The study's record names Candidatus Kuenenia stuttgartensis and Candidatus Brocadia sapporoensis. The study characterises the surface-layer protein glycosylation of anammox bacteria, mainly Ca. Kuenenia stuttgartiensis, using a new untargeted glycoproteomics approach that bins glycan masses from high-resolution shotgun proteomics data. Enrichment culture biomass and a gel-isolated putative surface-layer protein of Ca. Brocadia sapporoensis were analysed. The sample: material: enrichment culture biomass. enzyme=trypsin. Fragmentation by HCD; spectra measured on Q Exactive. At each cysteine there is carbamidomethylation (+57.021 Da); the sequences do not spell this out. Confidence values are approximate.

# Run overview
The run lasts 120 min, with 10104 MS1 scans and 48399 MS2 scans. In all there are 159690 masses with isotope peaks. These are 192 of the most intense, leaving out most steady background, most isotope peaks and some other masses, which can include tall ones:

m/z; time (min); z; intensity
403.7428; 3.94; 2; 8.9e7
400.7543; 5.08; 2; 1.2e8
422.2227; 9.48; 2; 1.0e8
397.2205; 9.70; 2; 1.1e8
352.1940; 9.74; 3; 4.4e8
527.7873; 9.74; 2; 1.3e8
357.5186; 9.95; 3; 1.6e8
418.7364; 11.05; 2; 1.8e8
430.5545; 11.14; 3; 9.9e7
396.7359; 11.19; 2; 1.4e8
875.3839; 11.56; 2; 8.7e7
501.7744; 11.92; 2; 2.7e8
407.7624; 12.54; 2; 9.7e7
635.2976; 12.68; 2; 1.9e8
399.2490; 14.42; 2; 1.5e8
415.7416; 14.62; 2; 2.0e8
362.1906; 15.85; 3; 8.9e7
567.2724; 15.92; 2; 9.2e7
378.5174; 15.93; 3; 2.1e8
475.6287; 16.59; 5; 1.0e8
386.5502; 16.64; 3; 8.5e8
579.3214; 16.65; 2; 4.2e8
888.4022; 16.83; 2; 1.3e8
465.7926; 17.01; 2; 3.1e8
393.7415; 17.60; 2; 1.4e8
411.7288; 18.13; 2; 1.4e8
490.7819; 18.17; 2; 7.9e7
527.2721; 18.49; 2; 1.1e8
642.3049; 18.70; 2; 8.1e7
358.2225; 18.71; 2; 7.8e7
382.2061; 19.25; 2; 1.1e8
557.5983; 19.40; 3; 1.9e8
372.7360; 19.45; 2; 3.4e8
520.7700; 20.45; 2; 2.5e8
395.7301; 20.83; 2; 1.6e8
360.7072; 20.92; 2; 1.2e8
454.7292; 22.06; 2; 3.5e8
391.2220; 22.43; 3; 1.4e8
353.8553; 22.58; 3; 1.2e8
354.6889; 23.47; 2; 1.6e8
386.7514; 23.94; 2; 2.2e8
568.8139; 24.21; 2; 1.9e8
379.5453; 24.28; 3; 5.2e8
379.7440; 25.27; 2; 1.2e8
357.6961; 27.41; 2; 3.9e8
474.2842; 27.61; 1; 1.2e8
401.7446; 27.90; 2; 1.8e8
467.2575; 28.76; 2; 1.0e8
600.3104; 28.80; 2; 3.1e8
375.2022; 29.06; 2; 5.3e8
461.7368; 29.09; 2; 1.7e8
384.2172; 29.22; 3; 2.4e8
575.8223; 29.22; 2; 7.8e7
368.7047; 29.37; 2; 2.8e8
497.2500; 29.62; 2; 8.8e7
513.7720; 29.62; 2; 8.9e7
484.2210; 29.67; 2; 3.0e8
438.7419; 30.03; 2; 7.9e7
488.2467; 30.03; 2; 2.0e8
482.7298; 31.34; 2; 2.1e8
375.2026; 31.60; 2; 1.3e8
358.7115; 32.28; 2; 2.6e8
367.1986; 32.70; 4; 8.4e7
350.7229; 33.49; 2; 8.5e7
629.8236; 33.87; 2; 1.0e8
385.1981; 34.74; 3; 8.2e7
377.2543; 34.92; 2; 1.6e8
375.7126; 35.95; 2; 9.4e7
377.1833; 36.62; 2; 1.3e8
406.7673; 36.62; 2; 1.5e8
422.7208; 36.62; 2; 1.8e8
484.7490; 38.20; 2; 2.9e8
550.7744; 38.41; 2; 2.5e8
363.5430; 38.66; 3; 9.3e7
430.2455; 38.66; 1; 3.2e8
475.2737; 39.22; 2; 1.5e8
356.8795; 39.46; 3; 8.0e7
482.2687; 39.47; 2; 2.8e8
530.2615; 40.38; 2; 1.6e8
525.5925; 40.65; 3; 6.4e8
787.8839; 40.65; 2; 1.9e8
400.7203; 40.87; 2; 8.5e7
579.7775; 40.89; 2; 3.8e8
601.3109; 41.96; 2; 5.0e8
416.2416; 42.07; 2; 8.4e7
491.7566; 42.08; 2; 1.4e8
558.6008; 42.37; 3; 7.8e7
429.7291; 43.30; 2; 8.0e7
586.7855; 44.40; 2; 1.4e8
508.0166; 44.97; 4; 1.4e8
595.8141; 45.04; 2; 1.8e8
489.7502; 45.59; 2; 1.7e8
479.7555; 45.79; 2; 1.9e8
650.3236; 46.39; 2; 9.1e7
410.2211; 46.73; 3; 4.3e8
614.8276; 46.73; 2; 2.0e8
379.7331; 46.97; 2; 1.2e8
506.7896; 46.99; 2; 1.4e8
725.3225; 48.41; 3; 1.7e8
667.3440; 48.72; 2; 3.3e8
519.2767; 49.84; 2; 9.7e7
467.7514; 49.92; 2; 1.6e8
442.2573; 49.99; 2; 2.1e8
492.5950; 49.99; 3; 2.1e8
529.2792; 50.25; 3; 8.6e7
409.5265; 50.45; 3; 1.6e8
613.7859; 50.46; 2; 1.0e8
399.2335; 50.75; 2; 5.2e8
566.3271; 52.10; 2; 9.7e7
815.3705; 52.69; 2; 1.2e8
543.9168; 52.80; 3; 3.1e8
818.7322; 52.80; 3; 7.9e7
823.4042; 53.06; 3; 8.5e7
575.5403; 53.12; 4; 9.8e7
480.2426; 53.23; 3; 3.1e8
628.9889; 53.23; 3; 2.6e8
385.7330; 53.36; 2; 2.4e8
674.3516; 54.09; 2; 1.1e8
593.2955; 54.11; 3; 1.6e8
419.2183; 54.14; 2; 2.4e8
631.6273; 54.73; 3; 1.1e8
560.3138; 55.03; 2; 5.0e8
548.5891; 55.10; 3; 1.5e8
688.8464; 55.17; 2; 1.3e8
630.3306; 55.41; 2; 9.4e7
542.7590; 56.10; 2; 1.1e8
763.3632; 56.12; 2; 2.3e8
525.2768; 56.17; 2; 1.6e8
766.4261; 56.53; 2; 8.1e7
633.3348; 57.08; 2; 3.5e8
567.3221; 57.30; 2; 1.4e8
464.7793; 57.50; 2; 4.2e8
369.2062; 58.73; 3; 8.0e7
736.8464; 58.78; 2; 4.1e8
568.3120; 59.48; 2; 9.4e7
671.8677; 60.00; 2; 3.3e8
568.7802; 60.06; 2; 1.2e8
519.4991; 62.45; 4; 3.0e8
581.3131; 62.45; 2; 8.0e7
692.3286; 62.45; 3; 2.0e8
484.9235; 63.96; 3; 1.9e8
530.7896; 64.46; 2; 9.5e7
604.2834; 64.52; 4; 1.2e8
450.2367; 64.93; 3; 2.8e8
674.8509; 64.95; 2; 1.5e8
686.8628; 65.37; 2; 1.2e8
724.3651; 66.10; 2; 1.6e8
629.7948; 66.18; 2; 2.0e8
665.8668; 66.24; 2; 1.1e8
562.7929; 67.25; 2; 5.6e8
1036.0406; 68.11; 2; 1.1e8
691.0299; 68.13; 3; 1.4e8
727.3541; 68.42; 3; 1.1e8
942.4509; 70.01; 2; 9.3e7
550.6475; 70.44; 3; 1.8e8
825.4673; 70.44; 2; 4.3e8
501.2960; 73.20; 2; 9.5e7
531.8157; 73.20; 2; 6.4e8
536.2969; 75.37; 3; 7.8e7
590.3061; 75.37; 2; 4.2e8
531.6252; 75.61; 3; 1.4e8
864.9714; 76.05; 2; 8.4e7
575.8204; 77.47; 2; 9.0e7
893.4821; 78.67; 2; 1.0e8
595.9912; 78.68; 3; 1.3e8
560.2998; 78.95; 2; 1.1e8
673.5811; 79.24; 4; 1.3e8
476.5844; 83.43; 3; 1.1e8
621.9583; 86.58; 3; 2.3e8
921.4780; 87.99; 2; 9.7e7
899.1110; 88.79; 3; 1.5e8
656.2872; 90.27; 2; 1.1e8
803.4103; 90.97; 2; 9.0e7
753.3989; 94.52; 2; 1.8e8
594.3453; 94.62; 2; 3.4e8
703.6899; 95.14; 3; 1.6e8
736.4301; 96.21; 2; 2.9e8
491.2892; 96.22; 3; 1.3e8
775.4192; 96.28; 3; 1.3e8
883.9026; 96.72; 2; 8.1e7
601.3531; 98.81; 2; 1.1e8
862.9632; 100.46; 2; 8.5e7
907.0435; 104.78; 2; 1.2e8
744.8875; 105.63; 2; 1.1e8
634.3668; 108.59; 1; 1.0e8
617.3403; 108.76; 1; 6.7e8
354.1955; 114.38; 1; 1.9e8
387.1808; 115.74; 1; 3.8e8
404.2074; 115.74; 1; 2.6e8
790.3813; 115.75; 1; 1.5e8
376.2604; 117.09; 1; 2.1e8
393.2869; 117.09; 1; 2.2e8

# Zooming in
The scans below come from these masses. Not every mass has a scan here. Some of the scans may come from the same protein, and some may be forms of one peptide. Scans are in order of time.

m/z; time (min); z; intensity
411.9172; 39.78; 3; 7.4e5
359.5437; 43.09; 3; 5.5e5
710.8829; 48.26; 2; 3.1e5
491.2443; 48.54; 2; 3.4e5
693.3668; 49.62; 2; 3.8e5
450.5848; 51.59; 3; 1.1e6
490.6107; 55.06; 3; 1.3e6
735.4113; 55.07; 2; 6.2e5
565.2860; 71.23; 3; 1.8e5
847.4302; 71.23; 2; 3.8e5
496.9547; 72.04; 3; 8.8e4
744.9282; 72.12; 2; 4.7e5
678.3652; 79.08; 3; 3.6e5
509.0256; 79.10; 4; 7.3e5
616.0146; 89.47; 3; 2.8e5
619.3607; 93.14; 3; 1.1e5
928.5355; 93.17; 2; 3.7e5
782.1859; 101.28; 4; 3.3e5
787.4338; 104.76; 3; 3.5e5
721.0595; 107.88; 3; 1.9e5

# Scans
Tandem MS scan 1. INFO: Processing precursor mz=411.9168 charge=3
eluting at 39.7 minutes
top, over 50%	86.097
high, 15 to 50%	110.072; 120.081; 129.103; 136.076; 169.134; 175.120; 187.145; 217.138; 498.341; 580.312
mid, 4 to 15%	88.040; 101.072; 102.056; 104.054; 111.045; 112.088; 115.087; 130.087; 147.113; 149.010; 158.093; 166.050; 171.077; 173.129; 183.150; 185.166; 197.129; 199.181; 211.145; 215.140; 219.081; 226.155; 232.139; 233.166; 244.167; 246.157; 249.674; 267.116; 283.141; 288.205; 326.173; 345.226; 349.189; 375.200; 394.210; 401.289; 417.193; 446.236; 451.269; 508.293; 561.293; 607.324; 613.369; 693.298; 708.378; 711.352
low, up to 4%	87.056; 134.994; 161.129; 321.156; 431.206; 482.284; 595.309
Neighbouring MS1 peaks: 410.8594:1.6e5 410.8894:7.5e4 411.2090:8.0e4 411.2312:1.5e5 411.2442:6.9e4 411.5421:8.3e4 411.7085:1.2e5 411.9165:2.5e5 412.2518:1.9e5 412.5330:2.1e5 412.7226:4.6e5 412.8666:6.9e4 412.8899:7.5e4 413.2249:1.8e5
Fragment assignments: 175.120 = y1; 288.205 = y2; 401.289 = y3; 498.341 = y4; 249.674 = y4++; 613.369 = y5; 226.155 = b2; 508.293 = b5; 158.093 = y1-NH3; 394.210 = b4-NH3; 283.141 = internal-PGQ; 326.173 = internal-PLD; 86.097 = L/I immonium; 88.040 = D immonium; 101.072 = Q immonium; 112.088 = R-NH3 immonium
Best hit: KPGQPLDPLIR, probability 99%
From: Phosphate-binding protein (PstS, Q1Q2D4, Kuenenia stuttgartiensis)

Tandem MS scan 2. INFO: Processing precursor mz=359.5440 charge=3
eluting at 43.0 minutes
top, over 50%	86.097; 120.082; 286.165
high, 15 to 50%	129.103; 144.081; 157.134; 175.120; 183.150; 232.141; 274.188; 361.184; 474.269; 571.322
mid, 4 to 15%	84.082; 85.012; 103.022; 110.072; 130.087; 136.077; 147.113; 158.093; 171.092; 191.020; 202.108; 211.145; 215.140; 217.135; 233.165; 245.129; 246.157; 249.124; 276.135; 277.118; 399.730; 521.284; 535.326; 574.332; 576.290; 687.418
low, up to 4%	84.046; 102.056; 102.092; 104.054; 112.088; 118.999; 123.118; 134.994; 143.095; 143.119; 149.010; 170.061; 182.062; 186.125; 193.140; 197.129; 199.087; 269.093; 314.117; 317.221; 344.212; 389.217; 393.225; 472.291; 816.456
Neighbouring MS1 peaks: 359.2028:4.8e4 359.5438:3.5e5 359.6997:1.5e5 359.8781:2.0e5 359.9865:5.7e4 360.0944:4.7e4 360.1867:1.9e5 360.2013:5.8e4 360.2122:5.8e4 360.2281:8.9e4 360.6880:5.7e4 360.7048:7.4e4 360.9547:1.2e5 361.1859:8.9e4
Fragment assignments: 175.120 = y1; 274.188 = y2; 389.217 = y3; 574.332 = y5; 687.418 = y6; 344.212 = y6++; 816.456 = y7; 158.093 = y1-NH3; 399.730 = y7-H2O++; 233.165 = a2; 84.046 = E-H2O immonium; 84.082 = K-NH3 immonium; 86.097 = L/I immonium; 102.056 = E immonium; 112.088 = R-NH3 immonium; 120.082 = F immonium
Best hit: LFELGKDVR, probability 98%
From: uroporphyrinogen-III C-methyltransferase (cobA, Q1Q2H6, Kuenenia stuttgartiensis)

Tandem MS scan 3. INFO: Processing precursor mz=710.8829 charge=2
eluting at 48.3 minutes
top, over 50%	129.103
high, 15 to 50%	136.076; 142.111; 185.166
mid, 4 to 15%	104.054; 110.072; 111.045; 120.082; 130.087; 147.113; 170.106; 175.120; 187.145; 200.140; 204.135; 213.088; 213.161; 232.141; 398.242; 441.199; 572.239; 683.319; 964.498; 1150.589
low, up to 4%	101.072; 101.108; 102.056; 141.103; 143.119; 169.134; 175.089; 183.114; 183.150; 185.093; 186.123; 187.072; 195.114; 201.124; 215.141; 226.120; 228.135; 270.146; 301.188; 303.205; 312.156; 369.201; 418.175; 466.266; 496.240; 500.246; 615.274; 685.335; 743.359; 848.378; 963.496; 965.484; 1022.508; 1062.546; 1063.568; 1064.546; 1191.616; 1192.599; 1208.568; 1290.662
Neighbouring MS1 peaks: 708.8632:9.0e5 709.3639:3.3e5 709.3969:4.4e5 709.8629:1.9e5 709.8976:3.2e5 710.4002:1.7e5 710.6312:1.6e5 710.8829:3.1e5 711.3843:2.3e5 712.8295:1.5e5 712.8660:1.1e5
Fragment assignments: 147.113 = y1; 204.135 = y2; 303.205 = y3; 466.266 = y4; 1150.589 = y10; 129.103 = y1-H2O; 130.087 = y1-NH3; 186.123 = y2-H2O; 101.108 = K immonium; 102.056 = E immonium; 104.054 = M immonium; 136.076 = Y immonium
Best hit: AAKPDVEMIYVGK, probability 90%
From: uroporphyrinogen-III C-methyltransferase (cobA, Q1Q2H6, Kuenenia stuttgartiensis)

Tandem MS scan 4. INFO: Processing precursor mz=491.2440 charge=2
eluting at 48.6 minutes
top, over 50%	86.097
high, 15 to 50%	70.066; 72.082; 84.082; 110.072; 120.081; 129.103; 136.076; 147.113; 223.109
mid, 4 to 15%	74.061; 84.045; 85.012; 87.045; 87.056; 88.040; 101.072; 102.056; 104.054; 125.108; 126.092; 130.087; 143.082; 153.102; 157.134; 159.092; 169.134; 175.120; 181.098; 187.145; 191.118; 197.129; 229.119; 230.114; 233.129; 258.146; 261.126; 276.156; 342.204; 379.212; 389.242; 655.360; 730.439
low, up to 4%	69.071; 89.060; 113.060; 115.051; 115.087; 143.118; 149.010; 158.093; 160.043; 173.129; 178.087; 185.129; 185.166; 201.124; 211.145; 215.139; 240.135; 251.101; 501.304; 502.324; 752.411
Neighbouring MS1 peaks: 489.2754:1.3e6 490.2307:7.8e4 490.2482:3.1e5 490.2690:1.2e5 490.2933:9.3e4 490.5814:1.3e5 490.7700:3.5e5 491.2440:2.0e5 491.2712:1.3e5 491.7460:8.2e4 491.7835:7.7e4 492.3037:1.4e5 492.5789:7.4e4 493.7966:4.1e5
Fragment assignments: 175.120 = y1; 379.212 = y3; 655.360 = y5; 752.411 = y6; 115.051 = b2; 158.093 = y1-NH3; 87.056 = a2; 70.066 = P immonium; 86.097 = L/I immonium; 88.040 = D immonium; 120.081 = F immonium; 136.076 = Y immonium
Best hit: GGDPYIFGR, probability 60% or something unlisted, probability 40%
From: uroporphyrinogen-III C-methyltransferase (cobA, Q1Q2H6, Kuenenia stuttgartiensis), if the peptide is right

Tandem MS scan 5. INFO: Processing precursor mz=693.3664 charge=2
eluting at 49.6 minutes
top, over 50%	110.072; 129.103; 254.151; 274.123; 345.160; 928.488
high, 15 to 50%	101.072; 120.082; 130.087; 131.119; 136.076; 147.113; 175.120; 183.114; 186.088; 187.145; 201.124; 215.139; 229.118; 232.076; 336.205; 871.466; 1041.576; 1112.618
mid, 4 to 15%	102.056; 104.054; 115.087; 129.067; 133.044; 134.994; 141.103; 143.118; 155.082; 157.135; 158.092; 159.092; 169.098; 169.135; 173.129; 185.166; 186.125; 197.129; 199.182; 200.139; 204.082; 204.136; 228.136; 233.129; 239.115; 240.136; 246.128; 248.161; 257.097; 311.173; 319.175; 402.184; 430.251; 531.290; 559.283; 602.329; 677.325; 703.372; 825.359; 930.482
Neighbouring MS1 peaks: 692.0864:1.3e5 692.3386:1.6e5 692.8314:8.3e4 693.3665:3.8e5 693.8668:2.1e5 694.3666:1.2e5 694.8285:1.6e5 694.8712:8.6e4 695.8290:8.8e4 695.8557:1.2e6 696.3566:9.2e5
Fragment assignments: 175.120 = y1; 531.290 = y5; 602.329 = y6; 703.372 = y7; 871.466 = y9; 928.488 = y10; 1041.576 = y11; 1112.618 = y12; 274.123 = b2; 345.160 = b3; 158.092 = y1-NH3; 246.128 = a2; 186.088 = internal-AGG; 228.136 = internal-GGI; 402.184 = internal-CAIG; 102.056 = E immonium; 133.044 = C(cam) immonium
Best hit: ICAIGPATAGGIER, probability 99%
From: uroporphyrinogen-III C-methyltransferase (cobA, Q1Q2H6, Kuenenia stuttgartiensis)

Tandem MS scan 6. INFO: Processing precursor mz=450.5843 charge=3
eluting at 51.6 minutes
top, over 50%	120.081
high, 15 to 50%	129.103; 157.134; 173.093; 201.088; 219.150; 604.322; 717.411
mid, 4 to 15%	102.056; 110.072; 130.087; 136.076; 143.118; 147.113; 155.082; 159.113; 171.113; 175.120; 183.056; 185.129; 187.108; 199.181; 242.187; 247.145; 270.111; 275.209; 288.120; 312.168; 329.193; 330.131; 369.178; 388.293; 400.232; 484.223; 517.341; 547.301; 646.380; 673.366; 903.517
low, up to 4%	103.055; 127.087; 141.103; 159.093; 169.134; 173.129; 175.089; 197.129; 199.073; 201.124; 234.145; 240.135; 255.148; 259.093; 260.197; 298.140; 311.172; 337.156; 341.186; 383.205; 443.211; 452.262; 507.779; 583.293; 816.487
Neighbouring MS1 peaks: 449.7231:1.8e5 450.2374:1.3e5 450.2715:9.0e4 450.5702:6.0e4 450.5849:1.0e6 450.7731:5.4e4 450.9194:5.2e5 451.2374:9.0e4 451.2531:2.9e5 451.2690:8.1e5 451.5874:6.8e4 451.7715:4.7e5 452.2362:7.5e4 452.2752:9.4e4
Fragment assignments: 147.113 = y1; 275.209 = y2; 388.293 = y3; 517.341 = y4; 646.380 = y5; 717.411 = y6; 816.487 = y7; 903.517 = y8; 452.262 = y8++; 247.145 = b2; 129.103 = y1-H2O; 130.087 = y1-NH3; 400.232 = y7-NH3++; 507.779 = y9-H2O++; 219.150 = a2; 143.118 = internal-VA-CO; 159.113 = internal-SV-CO; 171.113 = internal-VA; 173.093 = internal-AE-CO; 187.108 = internal-SV; 201.088 = internal-AE; 242.187 = internal-LK; 259.093 = internal-EE; 270.111 = internal-AES-H2O; 288.120 = internal-AES; 330.131 = internal-AEE; 102.056 = E immonium; 120.081 = F immonium
Best hit: FVAESVAEELKK, probability 99%
From: uroporphyrinogen-III C-methyltransferase (cobA, Q1Q2H6, Kuenenia stuttgartiensis)

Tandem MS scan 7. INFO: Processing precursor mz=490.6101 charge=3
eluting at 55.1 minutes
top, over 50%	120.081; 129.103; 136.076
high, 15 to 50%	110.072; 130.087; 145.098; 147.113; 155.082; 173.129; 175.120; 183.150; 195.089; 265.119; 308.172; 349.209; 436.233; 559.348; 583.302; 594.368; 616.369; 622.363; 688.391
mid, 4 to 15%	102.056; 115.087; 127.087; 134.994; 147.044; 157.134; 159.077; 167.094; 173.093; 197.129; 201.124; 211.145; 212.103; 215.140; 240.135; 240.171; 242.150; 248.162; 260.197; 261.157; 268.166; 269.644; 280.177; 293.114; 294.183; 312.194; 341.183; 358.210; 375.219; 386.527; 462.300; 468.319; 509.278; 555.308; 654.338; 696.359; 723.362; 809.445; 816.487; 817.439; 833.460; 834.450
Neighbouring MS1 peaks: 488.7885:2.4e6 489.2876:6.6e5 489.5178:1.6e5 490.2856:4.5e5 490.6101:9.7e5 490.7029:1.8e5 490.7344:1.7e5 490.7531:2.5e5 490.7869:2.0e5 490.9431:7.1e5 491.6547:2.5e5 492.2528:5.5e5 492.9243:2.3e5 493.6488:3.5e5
Fragment assignments: 147.113 = y1; 248.162 = y2; 349.209 = y3; 559.348 = y5; 280.177 = y5++; 616.369 = y6; 816.487 = y8; 195.089 = b2; 308.172 = b3; 436.233 = b4; 583.302 = b5; 654.338 = b6; 129.103 = y1-H2O; 130.087 = y1-NH3; 723.362 = b7-H2O; 167.094 = a2; 555.308 = a5; 127.087 = internal-GP-CO; 155.082 = internal-GP; 159.077 = internal-AS; 173.129 = internal-SI-CO; 183.150 = internal-PI-CO; 197.129 = internal-IT-H2O; 201.124 = internal-SI; 211.145 = internal-PI; 215.140 = internal-IT; 242.150 = internal-IQ; 268.166 = internal-IGP; 294.183 = internal-PIT-H2O; 312.194 = internal-PIT; 110.072 = H immonium; 120.081 = F immonium
Best hit: GHIQFASIGPITTK, probability 99%
From: uroporphyrinogen-III C-methyltransferase (cobA, Q1Q2H6, Kuenenia stuttgartiensis)

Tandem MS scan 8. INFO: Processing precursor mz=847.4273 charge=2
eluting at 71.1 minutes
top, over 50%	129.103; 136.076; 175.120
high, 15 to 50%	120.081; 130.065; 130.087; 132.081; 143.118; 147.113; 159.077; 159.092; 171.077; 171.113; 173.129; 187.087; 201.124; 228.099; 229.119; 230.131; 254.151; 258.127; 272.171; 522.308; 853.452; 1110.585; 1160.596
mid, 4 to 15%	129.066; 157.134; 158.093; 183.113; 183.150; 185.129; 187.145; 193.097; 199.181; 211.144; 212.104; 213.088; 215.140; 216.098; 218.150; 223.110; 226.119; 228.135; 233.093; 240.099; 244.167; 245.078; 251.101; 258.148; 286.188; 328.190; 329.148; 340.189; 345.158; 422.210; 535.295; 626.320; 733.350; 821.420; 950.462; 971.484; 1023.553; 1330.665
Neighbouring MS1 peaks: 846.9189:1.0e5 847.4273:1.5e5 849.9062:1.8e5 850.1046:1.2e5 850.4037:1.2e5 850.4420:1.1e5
Fragment assignments: 147.113 = y1; 853.452 = y8; 1023.553 = y10; 1110.585 = y11; 1330.665 = y13; 251.101 = b2; 129.103 = y1-H2O; 130.087 = y1-NH3; 233.093 = b2-H2O; 223.110 = a2; 228.135 = internal-GIG; 258.148 = internal-SIG; 136.076 = Y immonium
Best hit: YSIGYSGIGYQTSGIK, probability 90%
From: Phosphate-binding protein (PstS, Q1Q2D4, Kuenenia stuttgartiensis)

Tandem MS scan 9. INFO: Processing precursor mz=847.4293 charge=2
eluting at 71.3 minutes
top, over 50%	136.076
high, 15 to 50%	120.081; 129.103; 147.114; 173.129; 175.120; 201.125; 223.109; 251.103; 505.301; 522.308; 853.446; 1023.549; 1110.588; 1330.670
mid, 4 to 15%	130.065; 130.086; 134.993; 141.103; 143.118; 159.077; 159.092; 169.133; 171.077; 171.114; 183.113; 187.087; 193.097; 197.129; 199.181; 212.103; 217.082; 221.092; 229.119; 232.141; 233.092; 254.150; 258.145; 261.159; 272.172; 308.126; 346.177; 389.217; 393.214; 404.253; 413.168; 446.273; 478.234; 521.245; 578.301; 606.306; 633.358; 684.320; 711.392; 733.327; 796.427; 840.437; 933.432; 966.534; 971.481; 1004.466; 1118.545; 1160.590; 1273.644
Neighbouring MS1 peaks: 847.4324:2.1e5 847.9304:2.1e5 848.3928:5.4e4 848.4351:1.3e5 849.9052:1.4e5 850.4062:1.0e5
The same precursor as scan 8 and at about the same time. Shared peaks include that scan's b2, y1, y8, y10, y11 and y13.
Fragment assignments: 147.114 = y1; 404.253 = y4; 505.301 = y5; 633.358 = y6; 796.427 = y7; 853.446 = y8; 966.534 = y9; 1023.549 = y10; 1110.588 = y11; 1273.644 = y12; 1330.670 = y13; 251.103 = b2; 129.103 = y1-H2O; 130.086 = y1-NH3; 233.092 = b2-H2O; 346.177 = b3-H2O; 223.109 = a2; 143.118 = internal-IG-CO; 171.114 = internal-IG; 173.129 = internal-SI-CO; 183.113 = internal-SI-H2O; 193.097 = internal-GY-CO; 201.125 = internal-SI; 221.092 = internal-GY; 258.145 = internal-SIG; 308.126 = internal-GYS; 136.076 = Y immonium
Best hit: YSIGYSGIGYQTSGIK, probability 99%
From: Phosphate-binding protein (PstS, Q1Q2D4, Kuenenia stuttgartiensis)

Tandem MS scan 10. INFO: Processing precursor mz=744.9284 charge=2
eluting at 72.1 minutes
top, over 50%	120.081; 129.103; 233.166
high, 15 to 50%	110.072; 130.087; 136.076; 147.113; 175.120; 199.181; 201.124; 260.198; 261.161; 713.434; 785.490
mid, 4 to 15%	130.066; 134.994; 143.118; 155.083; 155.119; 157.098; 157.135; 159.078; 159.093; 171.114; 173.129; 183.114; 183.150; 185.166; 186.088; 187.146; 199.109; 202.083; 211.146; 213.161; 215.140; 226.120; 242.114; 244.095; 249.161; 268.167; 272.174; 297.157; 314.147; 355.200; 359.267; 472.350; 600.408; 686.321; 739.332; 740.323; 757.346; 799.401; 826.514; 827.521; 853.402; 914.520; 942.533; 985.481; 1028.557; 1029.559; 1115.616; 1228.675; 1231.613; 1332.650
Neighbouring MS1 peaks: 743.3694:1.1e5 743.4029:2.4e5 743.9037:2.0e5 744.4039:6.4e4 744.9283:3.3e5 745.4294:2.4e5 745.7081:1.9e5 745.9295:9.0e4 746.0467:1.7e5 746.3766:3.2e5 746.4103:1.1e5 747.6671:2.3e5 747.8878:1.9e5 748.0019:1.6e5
Fragment assignments: 147.113 = y1; 260.198 = y2; 359.267 = y3; 472.350 = y4; 600.408 = y5; 785.490 = y7; 914.520 = y8; 1115.616 = y10; 1228.675 = y11; 261.161 = b2; 129.103 = y1-H2O; 130.087 = y1-NH3; 233.166 = a2; 173.129 = internal-LS-CO; 183.114 = internal-LS-H2O; 185.166 = internal-IV-CO; 186.088 = internal-GQ; 201.124 = internal-LS; 202.083 = internal-SN; 213.161 = internal-IV; 244.095 = internal-NE; 314.147 = internal-GQQ; 120.081 = F immonium
Best hit: FILSNEGQQIVIK, probability 99%
From: Phosphate-binding protein (PstS, Q1Q2D4, Kuenenia stuttgartiensis)

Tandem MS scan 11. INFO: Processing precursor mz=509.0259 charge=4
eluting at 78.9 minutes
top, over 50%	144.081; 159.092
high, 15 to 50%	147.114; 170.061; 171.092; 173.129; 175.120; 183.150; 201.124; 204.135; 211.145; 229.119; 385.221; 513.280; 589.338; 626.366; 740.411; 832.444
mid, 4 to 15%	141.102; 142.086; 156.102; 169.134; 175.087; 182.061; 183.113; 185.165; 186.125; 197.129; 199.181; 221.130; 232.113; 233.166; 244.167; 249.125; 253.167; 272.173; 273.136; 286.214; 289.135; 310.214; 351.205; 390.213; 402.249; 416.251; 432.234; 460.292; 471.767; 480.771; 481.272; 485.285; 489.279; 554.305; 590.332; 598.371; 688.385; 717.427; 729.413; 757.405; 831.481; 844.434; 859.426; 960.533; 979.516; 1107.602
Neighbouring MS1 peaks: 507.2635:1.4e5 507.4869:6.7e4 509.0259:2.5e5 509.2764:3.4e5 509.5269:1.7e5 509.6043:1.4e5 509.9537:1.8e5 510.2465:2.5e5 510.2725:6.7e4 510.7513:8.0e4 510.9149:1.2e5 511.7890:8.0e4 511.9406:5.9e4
Fragment assignments: 147.114 = y1; 204.135 = y2; 351.205 = y3; 831.481 = y7; 416.251 = y7++; 960.533 = y8; 480.771 = y8++; 1107.602 = y9; 554.305 = y9++; 385.221 = b3; 513.280 = b4; 626.366 = b5; 740.411 = b6; 186.125 = y2-H2O; 471.767 = y8-H2O++; 253.167 = b2-NH3; 485.285 = a4; 598.371 = a5; 159.092 = W immonium; 481.272 = y8++ M+1
Best hit: LRDQLNWFENRPLFGK, probability 99%
From: uroporphyrinogen-III C-methyltransferase (cobA, Q1Q2H6, Kuenenia stuttgartiensis)

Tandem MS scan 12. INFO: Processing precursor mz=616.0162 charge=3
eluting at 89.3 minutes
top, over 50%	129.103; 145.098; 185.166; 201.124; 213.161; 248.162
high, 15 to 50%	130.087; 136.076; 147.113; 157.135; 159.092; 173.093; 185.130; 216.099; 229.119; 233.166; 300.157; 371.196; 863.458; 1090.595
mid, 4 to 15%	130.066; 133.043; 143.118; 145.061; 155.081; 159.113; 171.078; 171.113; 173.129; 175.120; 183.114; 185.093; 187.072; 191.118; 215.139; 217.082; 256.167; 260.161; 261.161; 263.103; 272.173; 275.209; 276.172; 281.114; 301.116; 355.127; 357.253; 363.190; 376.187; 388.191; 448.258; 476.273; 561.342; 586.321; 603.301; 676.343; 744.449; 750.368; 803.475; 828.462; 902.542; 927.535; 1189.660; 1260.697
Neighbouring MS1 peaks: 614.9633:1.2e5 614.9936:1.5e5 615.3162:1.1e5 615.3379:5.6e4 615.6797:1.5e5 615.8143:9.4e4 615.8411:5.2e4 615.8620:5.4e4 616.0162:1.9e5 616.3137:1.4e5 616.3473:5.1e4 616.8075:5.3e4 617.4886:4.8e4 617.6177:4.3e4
Fragment assignments: 147.113 = y1; 357.253 = y3; 586.321 = y5; 828.462 = y7; 927.535 = y8; 1090.595 = y9; 1189.660 = y10; 1260.697 = y11; 173.093 = b2; 129.103 = y1-H2O; 130.087 = y1-NH3; 155.081 = b2-H2O; 145.098 = a2; 256.167 = internal-ALA; 300.157 = internal-ALD; 371.196 = internal-ALDA; 136.076 = Y immonium
Best hit: TALDALAVYVNKDNPIK as its M+1 isotope, probability 99%
From: Phosphate-binding protein (PstS, Q1Q2D4, Kuenenia stuttgartiensis)

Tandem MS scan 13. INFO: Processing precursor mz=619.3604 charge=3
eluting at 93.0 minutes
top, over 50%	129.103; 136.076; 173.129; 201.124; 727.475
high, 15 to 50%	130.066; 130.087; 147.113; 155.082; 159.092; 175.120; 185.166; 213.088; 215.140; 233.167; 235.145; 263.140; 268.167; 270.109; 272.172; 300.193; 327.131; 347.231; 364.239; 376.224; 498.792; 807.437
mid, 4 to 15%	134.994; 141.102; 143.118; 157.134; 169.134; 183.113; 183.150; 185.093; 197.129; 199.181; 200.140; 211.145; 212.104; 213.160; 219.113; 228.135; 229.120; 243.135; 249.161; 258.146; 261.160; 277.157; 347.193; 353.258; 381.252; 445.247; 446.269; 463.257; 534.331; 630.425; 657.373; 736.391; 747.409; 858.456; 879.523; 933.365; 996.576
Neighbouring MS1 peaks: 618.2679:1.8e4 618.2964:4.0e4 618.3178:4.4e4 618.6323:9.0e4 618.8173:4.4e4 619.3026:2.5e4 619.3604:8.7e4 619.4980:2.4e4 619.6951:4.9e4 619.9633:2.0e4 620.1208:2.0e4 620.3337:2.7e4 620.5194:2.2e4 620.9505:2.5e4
Fragment assignments: 147.113 = y1; 347.231 = y3; 630.425 = y6; 727.475 = y7; 364.239 = y7++; 996.576 = y10; 498.792 = y10++; 201.124 = b2; 300.193 = b3; 463.257 = b4; 129.103 = y1-H2O; 130.087 = y1-NH3; 183.113 = b2-H2O; 445.247 = b4-H2O; 173.129 = a2; 155.082 = internal-GP; 185.093 = internal-DP-CO; 185.166 = internal-IV-CO; 197.129 = internal-IT-H2O; 212.104 = internal-GPG; 213.088 = internal-DP; 213.160 = internal-IV; 215.140 = internal-IT; 228.135 = internal-VGA; 235.145 = internal-VY-CO; 249.161 = internal-YL-CO; 263.140 = internal-VY; 268.167 = internal-PGL; 270.109 = internal-PGD; 277.157 = internal-YL; 327.131 = internal-GPGD; 376.224 = internal-IVY; 381.252 = internal-PGLI; 136.076 = Y immonium
Best hit: SIVYLVGAGPGDPGLITVK, probability 90%
From: uroporphyrinogen-III C-methyltransferase (cobA, Q1Q2H6, Kuenenia stuttgartiensis)

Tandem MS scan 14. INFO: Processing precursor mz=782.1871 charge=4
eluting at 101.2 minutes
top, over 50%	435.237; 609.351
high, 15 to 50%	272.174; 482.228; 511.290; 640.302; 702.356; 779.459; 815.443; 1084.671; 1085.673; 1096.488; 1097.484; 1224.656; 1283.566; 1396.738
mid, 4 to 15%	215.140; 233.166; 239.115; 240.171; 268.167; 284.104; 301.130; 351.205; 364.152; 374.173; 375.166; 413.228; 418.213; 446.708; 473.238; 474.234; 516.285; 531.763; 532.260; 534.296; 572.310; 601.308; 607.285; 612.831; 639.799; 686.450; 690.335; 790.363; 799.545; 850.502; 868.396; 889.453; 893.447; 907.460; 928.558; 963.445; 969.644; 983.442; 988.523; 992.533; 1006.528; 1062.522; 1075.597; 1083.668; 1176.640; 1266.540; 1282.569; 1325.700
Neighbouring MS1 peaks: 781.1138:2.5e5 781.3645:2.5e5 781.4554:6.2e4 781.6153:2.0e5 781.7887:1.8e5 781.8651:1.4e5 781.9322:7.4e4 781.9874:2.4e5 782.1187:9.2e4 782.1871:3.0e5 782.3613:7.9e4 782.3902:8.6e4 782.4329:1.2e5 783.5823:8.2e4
Fragment assignments: 413.228 = y3; 609.351 = y5; 779.459 = y7; 850.502 = y8; 1224.656 = y11; 612.831 = y11++; 1325.700 = y12; 1396.738 = y13; 534.296 = b4; 907.460 = b7; 1006.528 = b8; 516.285 = b4-H2O; 889.453 = b7-H2O; 988.523 = b8-H2O; 268.167 = internal-PGI; 374.173 = internal-PFE; 375.166 = internal-PNY; 435.237 = internal-PVTH; 511.290 = internal-PGITAA; 572.310 = internal-PFEVV
Best hit: EYKIPFEVVPGITAAIATPNYAGIPVTHR as its M+1 isotope, probability 90%
From: uroporphyrinogen-III C-methyltransferase (cobA, Q1Q2H6, Kuenenia stuttgartiensis)

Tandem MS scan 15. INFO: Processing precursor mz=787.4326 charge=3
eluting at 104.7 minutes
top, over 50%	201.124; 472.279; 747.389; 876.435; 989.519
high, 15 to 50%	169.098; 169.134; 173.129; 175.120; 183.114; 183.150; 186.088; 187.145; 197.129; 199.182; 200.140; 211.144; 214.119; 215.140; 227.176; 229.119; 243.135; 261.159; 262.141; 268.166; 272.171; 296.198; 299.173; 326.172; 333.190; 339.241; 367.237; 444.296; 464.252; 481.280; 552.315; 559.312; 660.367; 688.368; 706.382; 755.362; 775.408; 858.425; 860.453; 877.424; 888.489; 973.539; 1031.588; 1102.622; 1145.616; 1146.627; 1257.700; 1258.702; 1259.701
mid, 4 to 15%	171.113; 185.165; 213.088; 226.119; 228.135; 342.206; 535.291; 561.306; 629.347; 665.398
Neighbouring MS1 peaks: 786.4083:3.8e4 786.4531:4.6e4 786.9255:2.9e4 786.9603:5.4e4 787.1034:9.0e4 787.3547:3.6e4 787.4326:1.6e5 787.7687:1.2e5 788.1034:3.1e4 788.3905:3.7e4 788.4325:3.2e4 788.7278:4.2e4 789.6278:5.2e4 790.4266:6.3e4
Fragment assignments: 262.141 = y2; 472.279 = y4; 559.312 = y5; 660.367 = y6; 747.389 = y7; 876.435 = y8; 989.519 = y9; 200.140 = b2; 706.382 = b6; 860.453 = b8; 973.539 = b9; 1257.700 = b12; 629.347 = b12++; 858.425 = y8-H2O; 183.114 = b2-NH3; 688.368 = b6-H2O; 268.166 = internal-IPG; 299.173 = internal-NAI; 326.172 = internal-PID; 367.237 = internal-PGLV; 481.280 = internal-PGLVN; 552.315 = internal-PGLVNA; 1258.702 = b12 M+1; 1259.701 = b12 M+2
Best hit: AKEYTIPGLVNAILESTSPIDK as its M+1 isotope, probability 99%
From: uroporphyrinogen-III C-methyltransferase (cobA, Q1Q2H6, Kuenenia stuttgartiensis)

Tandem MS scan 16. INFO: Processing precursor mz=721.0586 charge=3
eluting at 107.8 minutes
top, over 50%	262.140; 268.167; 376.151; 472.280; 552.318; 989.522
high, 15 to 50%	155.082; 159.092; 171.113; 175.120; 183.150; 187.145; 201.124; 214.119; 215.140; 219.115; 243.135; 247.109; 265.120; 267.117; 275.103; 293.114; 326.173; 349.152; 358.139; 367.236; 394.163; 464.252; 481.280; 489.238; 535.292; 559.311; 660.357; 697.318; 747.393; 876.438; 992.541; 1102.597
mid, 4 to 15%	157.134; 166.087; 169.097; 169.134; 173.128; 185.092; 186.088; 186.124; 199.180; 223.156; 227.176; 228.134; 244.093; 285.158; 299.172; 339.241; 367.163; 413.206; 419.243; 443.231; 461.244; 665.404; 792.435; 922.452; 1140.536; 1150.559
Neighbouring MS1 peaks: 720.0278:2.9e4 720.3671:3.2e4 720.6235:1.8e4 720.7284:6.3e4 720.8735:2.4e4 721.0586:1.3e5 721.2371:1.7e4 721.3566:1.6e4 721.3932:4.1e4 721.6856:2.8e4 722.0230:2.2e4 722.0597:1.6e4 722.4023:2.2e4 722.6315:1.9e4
Fragment assignments: 262.140 = y2; 472.280 = y4; 559.311 = y5; 660.357 = y6; 747.393 = y7; 876.438 = y8; 989.522 = y9; 1102.597 = y10; 293.114 = b2; 394.163 = b3; 275.103 = b2-H2O; 376.151 = b3-H2O; 489.238 = b4-H2O; 265.120 = a2; 268.167 = internal-IPG; 285.158 = internal-VNA; 299.172 = internal-NAI; 326.173 = internal-PID; 367.236 = internal-PGLV; 413.206 = internal-SPID; 481.280 = internal-PGLVN; 552.318 = internal-PGLVNA
Best hit: EYTIPGLVNAILESTSPIDK as its M+1 isotope, probability 98%
From: uroporphyrinogen-III C-methyltransferase (cobA, Q1Q2H6, Kuenenia stuttgartiensis)

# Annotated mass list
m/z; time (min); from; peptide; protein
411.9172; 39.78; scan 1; KPGQPLDPLIR; PstS
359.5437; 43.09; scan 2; LFELGKDVR; cobA
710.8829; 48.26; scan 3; AAKPDVEMIYVGK; cobA
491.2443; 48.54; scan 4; GGDPYIFGR (uncertain); cobA, if the peptide is right
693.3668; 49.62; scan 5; ICAIGPATAGGIER; cobA
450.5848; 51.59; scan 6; FVAESVAEELKK; cobA
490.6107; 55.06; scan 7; GHIQFASIGPITTK; cobA
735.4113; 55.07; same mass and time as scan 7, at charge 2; GHIQFASIGPITTK; cobA
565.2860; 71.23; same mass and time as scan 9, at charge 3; YSIGYSGIGYQTSGIK; PstS
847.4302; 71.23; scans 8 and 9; YSIGYSGIGYQTSGIK; PstS
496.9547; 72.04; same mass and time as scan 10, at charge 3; FILSNEGQQIVIK; PstS
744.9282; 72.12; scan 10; FILSNEGQQIVIK; PstS
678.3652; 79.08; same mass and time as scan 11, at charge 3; LRDQLNWFENRPLFGK; cobA
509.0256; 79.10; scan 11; LRDQLNWFENRPLFGK; cobA
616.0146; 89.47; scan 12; TALDALAVYVNKDNPIK as its M+1 isotope; PstS
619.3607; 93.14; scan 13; SIVYLVGAGPGDPGLITVK; cobA
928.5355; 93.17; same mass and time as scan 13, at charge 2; SIVYLVGAGPGDPGLITVK; cobA
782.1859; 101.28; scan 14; EYKIPFEVVPGITAAIATPNYAGIPVTHR as its M+1 isotope; cobA
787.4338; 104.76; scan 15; AKEYTIPGLVNAILESTSPIDK as its M+1 isotope; cobA
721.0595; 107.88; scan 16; EYTIPGLVNAILESTSPIDK as its M+1 isotope; cobA

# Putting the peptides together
- Scans 1, 8, 9, 10 and 12: 4 peptides of Phosphate-binding protein (PstS, Q1Q2D4, Kuenenia stuttgartiensis). These scans cover residues 122-138, 225-240, 278-288 and 293-305 of its 324 residues.
- Scans 2, 3, 5, 6, 7, 11, 13, 14, 15 and 16: 10 peptides of uroporphyrinogen-III C-methyltransferase (cobA, Q1Q2H6, Kuenenia stuttgartiensis). These scans cover residues 4-22, 46-58, 107-135, 238-253, 323-331, 338-351, 363-374, 461-474 and 487-508 of its 508 residues. Scan 4 may belong here too.